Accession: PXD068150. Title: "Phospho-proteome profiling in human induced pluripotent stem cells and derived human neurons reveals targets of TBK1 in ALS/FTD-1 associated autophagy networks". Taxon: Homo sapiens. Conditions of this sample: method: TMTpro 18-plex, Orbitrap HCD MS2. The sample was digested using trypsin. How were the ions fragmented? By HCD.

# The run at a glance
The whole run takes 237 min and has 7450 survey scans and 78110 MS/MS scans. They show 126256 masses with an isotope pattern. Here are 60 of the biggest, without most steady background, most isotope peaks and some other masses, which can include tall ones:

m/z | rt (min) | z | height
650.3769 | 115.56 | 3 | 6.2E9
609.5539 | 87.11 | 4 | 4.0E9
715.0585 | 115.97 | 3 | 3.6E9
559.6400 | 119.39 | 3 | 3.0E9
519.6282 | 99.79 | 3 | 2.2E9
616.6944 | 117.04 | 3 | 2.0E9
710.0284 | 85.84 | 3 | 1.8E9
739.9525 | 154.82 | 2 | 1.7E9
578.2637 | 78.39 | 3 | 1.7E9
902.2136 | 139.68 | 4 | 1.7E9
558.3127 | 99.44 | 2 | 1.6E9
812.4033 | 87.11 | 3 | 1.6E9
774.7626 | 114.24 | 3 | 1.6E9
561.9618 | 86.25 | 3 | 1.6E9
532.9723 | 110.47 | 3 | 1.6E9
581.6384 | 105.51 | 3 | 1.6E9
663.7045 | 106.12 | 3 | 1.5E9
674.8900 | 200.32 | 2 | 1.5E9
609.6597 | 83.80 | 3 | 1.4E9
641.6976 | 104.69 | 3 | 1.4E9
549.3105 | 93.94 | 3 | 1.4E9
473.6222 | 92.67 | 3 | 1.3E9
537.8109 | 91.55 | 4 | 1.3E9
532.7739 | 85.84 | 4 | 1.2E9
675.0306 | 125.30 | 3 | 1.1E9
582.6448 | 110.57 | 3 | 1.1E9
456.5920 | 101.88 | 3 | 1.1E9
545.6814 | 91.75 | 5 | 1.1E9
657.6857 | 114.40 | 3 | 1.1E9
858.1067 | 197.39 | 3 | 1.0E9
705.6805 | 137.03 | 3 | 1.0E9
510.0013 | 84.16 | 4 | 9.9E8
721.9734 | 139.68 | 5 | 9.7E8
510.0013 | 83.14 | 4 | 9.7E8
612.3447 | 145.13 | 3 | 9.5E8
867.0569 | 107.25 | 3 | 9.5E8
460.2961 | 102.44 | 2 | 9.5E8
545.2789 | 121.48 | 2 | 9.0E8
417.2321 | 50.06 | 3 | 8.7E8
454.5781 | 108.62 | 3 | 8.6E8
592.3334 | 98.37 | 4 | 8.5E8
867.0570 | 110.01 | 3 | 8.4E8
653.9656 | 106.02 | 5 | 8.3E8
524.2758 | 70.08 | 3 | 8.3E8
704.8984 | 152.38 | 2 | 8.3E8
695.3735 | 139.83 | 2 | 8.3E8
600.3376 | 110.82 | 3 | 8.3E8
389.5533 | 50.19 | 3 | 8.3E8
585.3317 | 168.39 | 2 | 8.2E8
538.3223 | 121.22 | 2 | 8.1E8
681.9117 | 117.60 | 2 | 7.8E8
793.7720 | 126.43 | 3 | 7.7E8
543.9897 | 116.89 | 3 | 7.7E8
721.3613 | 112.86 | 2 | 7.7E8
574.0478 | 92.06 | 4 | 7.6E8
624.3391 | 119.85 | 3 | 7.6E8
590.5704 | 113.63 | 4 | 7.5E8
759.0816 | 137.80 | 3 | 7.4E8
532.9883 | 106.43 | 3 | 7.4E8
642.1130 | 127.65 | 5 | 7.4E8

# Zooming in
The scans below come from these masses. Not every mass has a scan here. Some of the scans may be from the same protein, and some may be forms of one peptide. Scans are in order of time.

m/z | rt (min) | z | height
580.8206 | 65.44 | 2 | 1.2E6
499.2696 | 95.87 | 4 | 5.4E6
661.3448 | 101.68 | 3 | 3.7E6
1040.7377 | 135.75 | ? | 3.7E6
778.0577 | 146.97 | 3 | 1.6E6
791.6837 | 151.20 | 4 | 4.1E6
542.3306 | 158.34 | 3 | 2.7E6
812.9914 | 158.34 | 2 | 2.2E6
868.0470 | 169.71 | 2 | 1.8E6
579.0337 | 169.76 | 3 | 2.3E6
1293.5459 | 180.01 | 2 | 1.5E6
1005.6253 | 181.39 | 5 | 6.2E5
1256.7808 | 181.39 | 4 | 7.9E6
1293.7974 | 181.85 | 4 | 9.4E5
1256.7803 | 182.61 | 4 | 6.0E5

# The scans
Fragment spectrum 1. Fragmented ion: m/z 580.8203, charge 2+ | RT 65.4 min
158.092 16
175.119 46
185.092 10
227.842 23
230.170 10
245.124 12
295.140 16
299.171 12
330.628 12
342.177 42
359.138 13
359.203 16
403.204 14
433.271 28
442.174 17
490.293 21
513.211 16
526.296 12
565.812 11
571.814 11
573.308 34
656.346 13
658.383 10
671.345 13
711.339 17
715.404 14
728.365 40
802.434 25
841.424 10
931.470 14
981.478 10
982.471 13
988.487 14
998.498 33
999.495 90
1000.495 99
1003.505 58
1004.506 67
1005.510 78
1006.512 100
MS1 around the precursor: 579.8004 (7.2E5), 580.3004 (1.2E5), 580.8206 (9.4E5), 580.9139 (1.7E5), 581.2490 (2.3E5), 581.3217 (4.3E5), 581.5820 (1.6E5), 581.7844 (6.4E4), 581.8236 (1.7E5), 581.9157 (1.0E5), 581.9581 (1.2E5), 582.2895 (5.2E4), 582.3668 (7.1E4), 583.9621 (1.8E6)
Candidate peptides:
- (tmtpro)-QGPAGSPSR: 0.99
Fragment assignments:
158.092 16 y1-17
175.119 46 y1
185.092 10 n/a
227.842 23 n/a
230.170 10 n/a
245.124 12 y2-17
295.140 16 n/a
299.171 12 n/a
330.628 12 n/a
342.177 42 y3-17
359.138 13 n/a
359.203 16 y3
403.204 14 n/a
433.271 28 b1
442.174 17 n/a
490.293 21 b2
513.211 16 n/a
526.296 12 n/a
565.812 11 n/a
571.814 11 p-18(2+)
573.308 34 n/a
656.346 13 n/a
658.383 10 b4
671.345 13 y7
711.339 17 y8-17
715.404 14 b5
728.365 40 y8
802.434 25 b6
841.424 10 n/a
931.470 14 n/a
981.478 10 n/a
982.471 13 n/a
988.487 14 n/a
998.498 33 n/a
999.495 90 n/a
1000.495 99 n/a
1003.505 58 n/a
1004.506 67 n/a
1005.510 78 n/a
1006.512 100 n/a

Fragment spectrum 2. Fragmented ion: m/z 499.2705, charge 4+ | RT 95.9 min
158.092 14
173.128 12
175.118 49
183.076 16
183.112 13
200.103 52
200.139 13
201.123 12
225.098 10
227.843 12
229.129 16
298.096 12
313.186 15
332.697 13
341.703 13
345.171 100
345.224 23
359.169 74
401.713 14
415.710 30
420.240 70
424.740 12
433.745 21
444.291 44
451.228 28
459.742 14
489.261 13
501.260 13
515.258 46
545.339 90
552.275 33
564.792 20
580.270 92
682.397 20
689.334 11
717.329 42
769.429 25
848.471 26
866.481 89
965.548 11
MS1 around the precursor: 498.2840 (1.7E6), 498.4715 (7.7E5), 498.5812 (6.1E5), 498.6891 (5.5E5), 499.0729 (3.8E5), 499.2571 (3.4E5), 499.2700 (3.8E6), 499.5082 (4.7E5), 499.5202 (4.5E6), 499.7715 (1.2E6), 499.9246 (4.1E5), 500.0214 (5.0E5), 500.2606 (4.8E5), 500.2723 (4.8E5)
Candidate peptides:
- (tmtpro)-DC(cam)HLAQVPSHTVVAR: 0.99
Fragment assignments:
158.092 14 y1-17
173.128 12 internal TV-28
175.118 49 y1
183.076 16 n/a
183.112 13 internal TV-18
200.103 52 internal AQ
200.139 13 n/a
201.123 12 internal TV
225.098 10 internal SH
227.843 12 n/a
229.129 16 y2-17
298.096 12 internal C(cam)H
313.186 15 internal LAQ
332.697 13 y6-18(2+)
341.703 13 y6(2+)
345.171 100 n/a
345.224 23 y3
359.169 74 b3(2+)
401.713 14 n/a
415.710 30 b4(2+)
420.240 70 b1
424.740 12 y8-18(2+)
433.745 21 y8(2+)
444.291 44 y4
451.228 28 b5(2+)
459.742 14 n/a
489.261 13 n/a
501.260 13 n/a
515.258 46 b6(2+)
545.339 90 y5
552.275 33 a2
564.792 20 b7(2+)
580.270 92 b2
682.397 20 y6
689.334 11 a3
717.329 42 b3
769.429 25 y7
848.471 26 y8-18
866.481 89 y8
965.548 11 y9

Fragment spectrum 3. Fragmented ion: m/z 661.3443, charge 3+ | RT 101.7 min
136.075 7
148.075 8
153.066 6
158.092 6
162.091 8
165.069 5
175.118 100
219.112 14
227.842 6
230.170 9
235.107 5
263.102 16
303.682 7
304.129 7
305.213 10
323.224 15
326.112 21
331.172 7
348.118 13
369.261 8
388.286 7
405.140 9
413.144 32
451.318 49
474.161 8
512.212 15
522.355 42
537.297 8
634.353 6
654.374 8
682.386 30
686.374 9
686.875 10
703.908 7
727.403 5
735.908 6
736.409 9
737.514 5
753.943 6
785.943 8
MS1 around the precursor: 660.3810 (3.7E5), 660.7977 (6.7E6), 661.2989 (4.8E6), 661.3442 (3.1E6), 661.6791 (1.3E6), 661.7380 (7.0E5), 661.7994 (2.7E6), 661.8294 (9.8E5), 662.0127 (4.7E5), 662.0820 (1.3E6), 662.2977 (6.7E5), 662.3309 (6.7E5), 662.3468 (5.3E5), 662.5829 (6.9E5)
Candidate peptides:
- (tmtpro)-K(tmtpro)PM(ox)ESSSVVSC(triox)R: 0.90
Fragment assignments:
136.075 7 n/a
148.075 8 n/a
153.066 6 n/a
158.092 6 y1-17
162.091 8 n/a
165.069 5 n/a
175.118 100 y1
219.112 14 n/a
227.842 6 n/a
230.170 9 n/a
235.107 5 n/a
263.102 16 n/a
303.682 7 n/a
304.129 7 n/a
305.213 10 tag ion
323.224 15 n/a
326.112 21 y2
331.172 7 n/a
348.118 13 n/a
369.261 8 b1(2+)
388.286 7 n/a
405.140 9 n/a
413.144 32 y3
451.318 49 n/a
474.161 8 n/a
512.212 15 y4
522.355 42 n/a
537.297 8 n/a
634.353 6 n/a
654.374 8 n/a
682.386 30 n/a
686.374 9 b7(2+)
686.875 10 b7(2+) isotope
703.908 7 n/a
727.403 5 n/a
735.908 6 b8(2+)
736.409 9 b8(2+) isotope
737.514 5 b1
753.943 6 n/a
785.943 8 n/a

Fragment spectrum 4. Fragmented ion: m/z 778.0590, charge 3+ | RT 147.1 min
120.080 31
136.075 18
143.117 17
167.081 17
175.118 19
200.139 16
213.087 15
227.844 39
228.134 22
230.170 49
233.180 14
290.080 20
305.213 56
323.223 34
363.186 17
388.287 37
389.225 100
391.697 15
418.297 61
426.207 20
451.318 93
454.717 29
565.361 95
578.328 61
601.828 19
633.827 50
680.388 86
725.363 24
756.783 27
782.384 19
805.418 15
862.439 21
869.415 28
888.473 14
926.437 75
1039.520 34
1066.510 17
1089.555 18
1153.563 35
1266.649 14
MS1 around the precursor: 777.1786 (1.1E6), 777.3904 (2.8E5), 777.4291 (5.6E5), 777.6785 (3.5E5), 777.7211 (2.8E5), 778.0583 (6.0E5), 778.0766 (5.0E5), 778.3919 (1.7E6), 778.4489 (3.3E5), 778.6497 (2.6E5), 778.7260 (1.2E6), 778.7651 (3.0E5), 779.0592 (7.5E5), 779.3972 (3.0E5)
Candidate peptides:
- (tmtpro)-LC(cam)M(ox)GSGLNLC(cam)EPN(deam)NK(tmtpro): 0.98
Fragment assignments:
120.080 31 n/a
136.075 18 n/a
143.117 17 n/a
167.081 17 n/a
175.118 19 n/a
200.139 16 internal LN-28
213.087 15 internal PN(deam)
227.844 39 n/a
228.134 22 internal LN
230.170 49 n/a
233.180 14 n/a
290.080 20 internal C(cam)E
305.213 56 tag ion
323.223 34 n/a
363.186 17 n/a
388.287 37 n/a
389.225 100 y4(2+)
391.697 15 n/a
418.297 61 b1
426.207 20 n/a
451.318 93 y1
454.717 29 n/a
565.361 95 y2
578.328 61 b2
601.828 19 n/a
633.827 50 n/a
680.388 86 y3
725.363 24 b3
756.783 27 n/a
782.384 19 b4
805.418 15 b5-64
862.439 21 b6-64
869.415 28 b5
888.473 14 y5-18
926.437 75 b6
1039.520 34 b7
1066.510 17 y6
1089.555 18 n/a
1153.563 35 b8
1266.649 14 b9

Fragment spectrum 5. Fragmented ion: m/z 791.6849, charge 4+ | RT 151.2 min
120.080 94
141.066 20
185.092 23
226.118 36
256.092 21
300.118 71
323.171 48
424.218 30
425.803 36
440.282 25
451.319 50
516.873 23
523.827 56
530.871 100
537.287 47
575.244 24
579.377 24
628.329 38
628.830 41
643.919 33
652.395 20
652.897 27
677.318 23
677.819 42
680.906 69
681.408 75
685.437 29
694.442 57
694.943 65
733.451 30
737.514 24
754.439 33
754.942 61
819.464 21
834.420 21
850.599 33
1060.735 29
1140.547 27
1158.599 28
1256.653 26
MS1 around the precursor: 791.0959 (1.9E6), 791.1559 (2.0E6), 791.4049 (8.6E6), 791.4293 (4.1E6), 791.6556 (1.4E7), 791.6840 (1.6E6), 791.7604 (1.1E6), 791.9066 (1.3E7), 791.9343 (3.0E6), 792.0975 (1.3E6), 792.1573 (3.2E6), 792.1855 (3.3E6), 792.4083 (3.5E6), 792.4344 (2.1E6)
Candidate peptides:
- (tmtpro)-K(tmtpro)IPIPETPPQTPPQVLDS(ph)PHQR: 0.90
Fragment assignments:
120.080 94 n/a
141.066 20 n/a
185.092 23 n/a
226.118 36 n/a
256.092 21 n/a
300.118 71 n/a
323.171 48 internal PPQ
424.218 30 internal TPPQ
425.803 36 b2(2+)
440.282 25 n/a
451.319 50 n/a
516.873 23 n/a
523.827 56 n/a
530.871 100 b4(2+)
537.287 47 y4
575.244 24 n/a
579.377 24 n/a
628.329 38 y11-98(2+)
628.830 41 y11-98(2+) isotope
643.919 33 b6(2+)
652.395 20 n/a
652.897 27 n/a
677.318 23 y11(2+)
677.819 42 n/a
680.906 69 n/a
681.408 75 n/a
685.437 29 b7-18(2+)
694.442 57 b7(2+)
694.943 65 b7(2+) isotope
733.451 30 n/a
737.514 24 b1
754.439 33 n/a
754.942 61 n/a
819.464 21 n/a
834.420 21 y7-98
850.599 33 b2
1060.735 29 b4
1140.547 27 n/a
1158.599 28 y10-98
1256.653 26 n/a

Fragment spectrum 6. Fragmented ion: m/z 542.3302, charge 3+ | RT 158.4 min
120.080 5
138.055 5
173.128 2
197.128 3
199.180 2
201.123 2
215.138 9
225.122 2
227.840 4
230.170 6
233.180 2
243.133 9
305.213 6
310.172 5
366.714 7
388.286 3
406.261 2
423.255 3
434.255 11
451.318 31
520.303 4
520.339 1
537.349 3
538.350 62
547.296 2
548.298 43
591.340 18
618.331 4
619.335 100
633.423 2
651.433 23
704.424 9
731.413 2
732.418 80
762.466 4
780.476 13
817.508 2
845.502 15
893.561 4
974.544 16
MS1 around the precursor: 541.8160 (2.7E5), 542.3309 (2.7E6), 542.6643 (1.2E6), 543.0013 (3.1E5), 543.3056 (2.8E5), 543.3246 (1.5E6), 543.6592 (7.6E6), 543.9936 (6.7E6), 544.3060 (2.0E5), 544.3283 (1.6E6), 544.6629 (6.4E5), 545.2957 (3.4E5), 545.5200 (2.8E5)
Candidate peptides:
- (tmtpro)-ENALLELSK(tmtpro): 0.99
Fragment assignments:
120.080 5 n/a
138.055 5 n/a
173.128 2 internal LS-28
197.128 3 n/a
199.180 2 n/a
201.123 2 internal LS
215.138 9 internal LE-28
225.122 2 internal LE-18
227.840 4 n/a
230.170 6 n/a
233.180 2 n/a
243.133 9 internal LE
305.213 6 tag ion
310.172 5 n/a
366.714 7 n/a
388.286 3 n/a
406.261 2 a1
423.255 3 n/a
434.255 11 b1
451.318 31 y1
520.303 4 a2
520.339 1 y2-18
537.349 3 n/a
538.350 62 y2
547.296 2 n/a
548.298 43 b2
591.340 18 a3
618.331 4 n/a
619.335 100 b3
633.423 2 y3-18
651.433 23 y3
704.424 9 a4
731.413 2 n/a
732.418 80 b4
762.466 4 y4-18
780.476 13 y4
817.508 2 a5
845.502 15 b5
893.561 4 y5
974.544 16 b6

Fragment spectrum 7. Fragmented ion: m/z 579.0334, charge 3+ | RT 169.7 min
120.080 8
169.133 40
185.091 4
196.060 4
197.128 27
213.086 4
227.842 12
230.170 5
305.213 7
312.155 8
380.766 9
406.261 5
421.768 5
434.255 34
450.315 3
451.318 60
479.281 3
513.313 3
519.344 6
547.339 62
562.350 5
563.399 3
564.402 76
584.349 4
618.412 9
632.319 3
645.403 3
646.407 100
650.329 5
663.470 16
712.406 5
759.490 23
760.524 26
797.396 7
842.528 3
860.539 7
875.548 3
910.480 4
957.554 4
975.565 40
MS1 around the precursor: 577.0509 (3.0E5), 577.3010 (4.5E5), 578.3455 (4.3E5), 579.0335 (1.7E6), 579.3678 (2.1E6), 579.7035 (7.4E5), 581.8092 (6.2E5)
Candidate peptides:
- (tmtpro)-ELVITDPVIK(tmtpro): 0.99
Fragment assignments:
120.080 8 n/a
169.133 40 internal PV-28
185.091 4 internal DP-28
196.060 4 n/a
197.128 27 internal PV
213.086 4 internal DP
227.842 12 n/a
230.170 5 n/a
305.213 7 tag ion
312.155 8 internal DPV
380.766 9 y4(2+)
406.261 5 a1
421.768 5 n/a
434.255 34 b1
450.315 3 n/a
451.318 60 y1
479.281 3 n/a
513.313 3 n/a
519.344 6 a2
547.339 62 b2
562.350 5 n/a
563.399 3 n/a
564.402 76 y2
584.349 4 n/a
618.412 9 a3
632.319 3 n/a
645.403 3 n/a
646.407 100 b3
650.329 5 n/a
663.470 16 y3
712.406 5 n/a
759.490 23 b4
760.524 26 y4
797.396 7 n/a
842.528 3 b5-18
860.539 7 b5
875.548 3 y5
910.480 4 n/a
957.554 4 b6-18
975.565 40 b6

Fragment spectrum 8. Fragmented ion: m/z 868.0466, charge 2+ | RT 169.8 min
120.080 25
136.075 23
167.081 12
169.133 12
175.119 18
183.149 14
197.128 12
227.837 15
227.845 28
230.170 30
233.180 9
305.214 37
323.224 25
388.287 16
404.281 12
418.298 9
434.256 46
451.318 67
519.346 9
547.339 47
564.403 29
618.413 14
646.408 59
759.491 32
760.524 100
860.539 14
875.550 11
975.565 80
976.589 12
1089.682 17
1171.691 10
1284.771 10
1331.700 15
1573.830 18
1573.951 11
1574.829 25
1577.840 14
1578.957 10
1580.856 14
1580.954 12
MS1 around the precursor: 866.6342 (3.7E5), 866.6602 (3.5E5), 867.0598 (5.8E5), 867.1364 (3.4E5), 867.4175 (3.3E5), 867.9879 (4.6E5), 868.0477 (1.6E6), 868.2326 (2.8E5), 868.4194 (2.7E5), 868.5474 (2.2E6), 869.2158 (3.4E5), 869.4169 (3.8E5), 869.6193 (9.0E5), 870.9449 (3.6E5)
The same neutral mass as scan 7, in a different charge state and at about the same time. The peaks in common include scan 7's b3, b4, b5, b6, y1, y2, y4 and y5.
Candidate peptides:
- (tmtpro)-ELVITDPVIK(tmtpro): 0.99
Fragment assignments:
120.080 25 n/a
136.075 23 n/a
167.081 12 n/a
169.133 12 internal PV-28
175.119 18 n/a
183.149 14 n/a
197.128 12 internal PV
227.837 15 n/a
227.845 28 n/a
230.170 30 n/a
233.180 9 n/a
305.214 37 tag ion
323.224 25 n/a
388.287 16 n/a
404.281 12 n/a
418.298 9 n/a
434.256 46 b1
451.318 67 y1
519.346 9 a2
547.339 47 b2
564.403 29 y2
618.413 14 a3
646.408 59 b3
759.491 32 b4
760.524 100 y4
860.539 14 b5
875.550 11 y5
975.565 80 b6
976.589 12 y6
1089.682 17 y7
1171.691 10 b8
1284.771 10 b9
1331.700 15 n/a
1573.830 18 n/a
1573.951 11 n/a
1574.829 25 n/a
1577.840 14 n/a
1578.957 10 n/a
1580.856 14 n/a
1580.954 12 n/a

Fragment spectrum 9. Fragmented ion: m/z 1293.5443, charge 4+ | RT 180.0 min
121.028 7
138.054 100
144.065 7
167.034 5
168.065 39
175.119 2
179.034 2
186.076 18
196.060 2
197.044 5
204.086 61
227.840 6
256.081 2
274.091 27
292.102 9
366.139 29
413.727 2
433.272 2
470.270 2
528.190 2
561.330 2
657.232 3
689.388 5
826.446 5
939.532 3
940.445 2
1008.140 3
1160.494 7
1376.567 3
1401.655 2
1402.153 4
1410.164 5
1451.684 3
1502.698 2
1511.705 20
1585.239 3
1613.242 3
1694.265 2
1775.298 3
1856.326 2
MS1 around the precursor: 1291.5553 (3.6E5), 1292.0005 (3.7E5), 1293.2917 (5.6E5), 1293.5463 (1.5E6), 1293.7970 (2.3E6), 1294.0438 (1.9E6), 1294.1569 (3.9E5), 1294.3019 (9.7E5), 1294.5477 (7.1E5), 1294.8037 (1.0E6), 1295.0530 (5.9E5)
Candidate peptides: unidentified

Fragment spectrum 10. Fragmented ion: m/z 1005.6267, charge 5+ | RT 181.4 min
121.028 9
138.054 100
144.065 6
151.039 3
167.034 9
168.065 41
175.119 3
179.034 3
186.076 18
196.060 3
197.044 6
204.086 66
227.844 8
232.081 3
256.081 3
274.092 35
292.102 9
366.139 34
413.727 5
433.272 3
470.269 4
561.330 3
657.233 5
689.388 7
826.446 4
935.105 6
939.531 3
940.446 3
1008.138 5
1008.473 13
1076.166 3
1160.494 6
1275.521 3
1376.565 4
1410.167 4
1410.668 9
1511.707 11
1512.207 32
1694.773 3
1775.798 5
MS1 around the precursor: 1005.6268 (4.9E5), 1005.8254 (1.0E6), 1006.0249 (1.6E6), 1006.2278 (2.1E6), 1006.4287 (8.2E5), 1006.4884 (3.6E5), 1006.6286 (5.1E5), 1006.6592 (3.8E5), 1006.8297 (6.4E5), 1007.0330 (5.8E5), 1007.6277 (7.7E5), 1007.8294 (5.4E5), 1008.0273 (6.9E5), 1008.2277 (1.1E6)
Candidate peptides:
- (tmtpro)-QQQHLFGSNVTDC(cam)SGNFC(cam)LFR and an N-glycan of composition HexNAc4Hex5NeuAc2 (+2204.772 Da), position not fixed by the fragments: 0.90
Fragment assignments:
121.028 9 n/a
138.054 100 ox HexNAc fragment
144.065 6 ox HexNAc fragment
151.039 3 n/a
167.034 9 n/a
168.065 41 ox HexNAc-2H2O
175.119 3 y1
179.034 3 n/a
186.076 18 ox HexNAc-H2O
196.060 3 n/a
197.044 6 n/a
204.086 66 ox HexNAc
227.844 8 n/a
232.081 3 n/a
256.081 3 n/a
274.092 35 ox NeuAc-H2O
292.102 9 ox NeuAc
366.139 34 ox HexHexNAc
413.727 5 b4(2+)
433.272 3 b1
470.269 4 b5(2+)
561.330 3 b2
657.233 5 ox HexHexNAcNeuAc
689.388 7 b3
826.446 4 b4
935.105 6 n/a
939.531 3 b5
940.446 3 Y0(3+)
1008.138 5 Y1(3+)
1008.473 13 Y1(3+) isotope
1076.166 3 n/a
1160.494 6 y9
1275.521 3 y10
1376.565 4 y11
1410.167 4 Y0(2+)
1410.668 9 Y0(2+) isotope
1511.707 11 Y1(2+)
1512.207 32 Y1(2+) isotope
1694.773 3 n/a
1775.798 5 n/a

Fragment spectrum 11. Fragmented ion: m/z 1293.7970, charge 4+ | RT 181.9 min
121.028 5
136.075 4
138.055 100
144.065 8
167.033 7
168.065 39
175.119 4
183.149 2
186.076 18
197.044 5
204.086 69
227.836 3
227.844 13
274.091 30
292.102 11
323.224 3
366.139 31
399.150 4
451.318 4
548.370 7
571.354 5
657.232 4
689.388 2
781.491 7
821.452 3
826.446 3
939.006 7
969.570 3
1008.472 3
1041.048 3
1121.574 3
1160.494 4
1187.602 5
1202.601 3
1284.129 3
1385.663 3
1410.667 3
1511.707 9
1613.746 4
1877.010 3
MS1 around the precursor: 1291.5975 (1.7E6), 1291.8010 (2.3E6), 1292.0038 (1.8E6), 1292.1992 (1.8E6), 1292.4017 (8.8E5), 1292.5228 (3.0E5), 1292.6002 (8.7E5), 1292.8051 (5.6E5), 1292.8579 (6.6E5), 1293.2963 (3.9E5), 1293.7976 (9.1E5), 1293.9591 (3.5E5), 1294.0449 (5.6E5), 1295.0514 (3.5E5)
Candidate peptides: unknown

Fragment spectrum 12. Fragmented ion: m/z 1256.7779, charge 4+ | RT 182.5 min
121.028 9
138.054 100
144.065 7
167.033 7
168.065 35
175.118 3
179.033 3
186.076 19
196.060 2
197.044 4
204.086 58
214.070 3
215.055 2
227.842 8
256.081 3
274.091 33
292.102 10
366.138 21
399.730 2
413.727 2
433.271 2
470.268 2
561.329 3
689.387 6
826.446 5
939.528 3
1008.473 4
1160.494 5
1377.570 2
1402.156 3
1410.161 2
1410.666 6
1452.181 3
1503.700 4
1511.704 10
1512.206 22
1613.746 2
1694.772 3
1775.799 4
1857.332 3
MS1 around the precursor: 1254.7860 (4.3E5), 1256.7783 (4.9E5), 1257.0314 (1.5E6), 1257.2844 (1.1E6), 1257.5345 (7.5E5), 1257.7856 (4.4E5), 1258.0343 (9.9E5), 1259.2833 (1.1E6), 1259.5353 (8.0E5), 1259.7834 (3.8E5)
Candidate peptides:
- (tmtpro)-QQQHLFGSNVTDC(cam)SGNFC(cam)LFR with an N-glycan of composition HexNAc4Hex5NeuAc2 (+2204.772 Da); the site is not settled: 0.90
Fragment assignments:
121.028 9 n/a
138.054 100 ox HexNAc fragment
144.065 7 ox HexNAc fragment
167.033 7 n/a
168.065 35 ox HexNAc-2H2O
175.118 3 y1
179.033 3 n/a
186.076 19 ox HexNAc-H2O
196.060 2 n/a
197.044 4 n/a
204.086 58 ox HexNAc
214.070 3 n/a
215.055 2 n/a
227.842 8 n/a
256.081 3 n/a
274.091 33 ox NeuAc-H2O
292.102 10 ox NeuAc
366.138 21 ox HexHexNAc
399.730 2 n/a
413.727 2 b4(2+)
433.271 2 b1
470.268 2 b5(2+)
561.329 3 b2
689.387 6 b3
826.446 5 b4
939.528 3 b5
1008.473 4 n/a
1160.494 5 y9
1377.570 2 n/a
1402.156 3 n/a
1410.161 2 Y0(2+)
1410.666 6 Y0(2+) isotope
1452.181 3 n/a
1503.700 4 n/a
1511.704 10 Y1(2+)
1512.206 22 Y1(2+) isotope
1613.746 2 n/a
1694.772 3 n/a
1775.799 4 n/a
1857.332 3 n/a

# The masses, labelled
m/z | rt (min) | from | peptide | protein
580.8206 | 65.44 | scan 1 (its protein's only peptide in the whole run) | (tmtpro)-QGPAGSPSR | TELO2 (rests on one peptide)
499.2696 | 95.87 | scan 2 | (tmtpro)-DC(cam)HLAQVPSHTVVAR | TF
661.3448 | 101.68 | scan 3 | (tmtpro)-K(tmtpro)PM(ox)ESSSVVSC(triox)R | CDCA2
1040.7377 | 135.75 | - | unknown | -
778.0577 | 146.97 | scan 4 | (tmtpro)-LC(cam)M(ox)GSGLNLC(cam)EPN(deam)NK(tmtpro) | TF
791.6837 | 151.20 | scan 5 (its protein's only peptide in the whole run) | (tmtpro)-K(tmtpro)IPIPETPPQTPPQVLDS(ph)PHQR | CNKSR1 (rests on one peptide)
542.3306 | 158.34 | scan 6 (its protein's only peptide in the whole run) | (tmtpro)-ENALLELSK(tmtpro) | CNOT9 (rests on one peptide)
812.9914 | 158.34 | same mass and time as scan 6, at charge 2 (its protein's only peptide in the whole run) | (tmtpro)-ENALLELSK(tmtpro) | CNOT9 (rests on one peptide)
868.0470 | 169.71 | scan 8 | (tmtpro)-ELVITDPVIK(tmtpro) | RERE
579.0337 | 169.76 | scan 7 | (tmtpro)-ELVITDPVIK(tmtpro) | RERE
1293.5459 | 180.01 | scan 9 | unknown | -
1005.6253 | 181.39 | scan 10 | (tmtpro)-QQQHLFGSNVTDC(cam)SGNFC(cam)LFR, carrying an N-glycan of composition HexNAc4Hex5NeuAc2 (+2204.772 Da) at an undetermined site | TF
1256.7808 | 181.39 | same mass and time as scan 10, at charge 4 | (tmtpro)-QQQHLFGSNVTDC(cam)SGNFC(cam)LFR with an N-glycan of composition HexNAc4Hex5NeuAc2 (+2204.772 Da); the site is not settled | TF
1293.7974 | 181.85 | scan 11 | unknown | -
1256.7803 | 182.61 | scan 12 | (tmtpro)-QQQHLFGSNVTDC(cam)SGNFC(cam)LFR plus an N-glycan of composition HexNAc4Hex5NeuAc2 (+2204.772 Da), site not determined | TF

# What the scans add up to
- Scans 2, 4, 10 and 12: 3 peptides of Serotransferrin (TF, P02787). These scans cover residues 259-273, 516-530 and 622-642 of its 698 residues.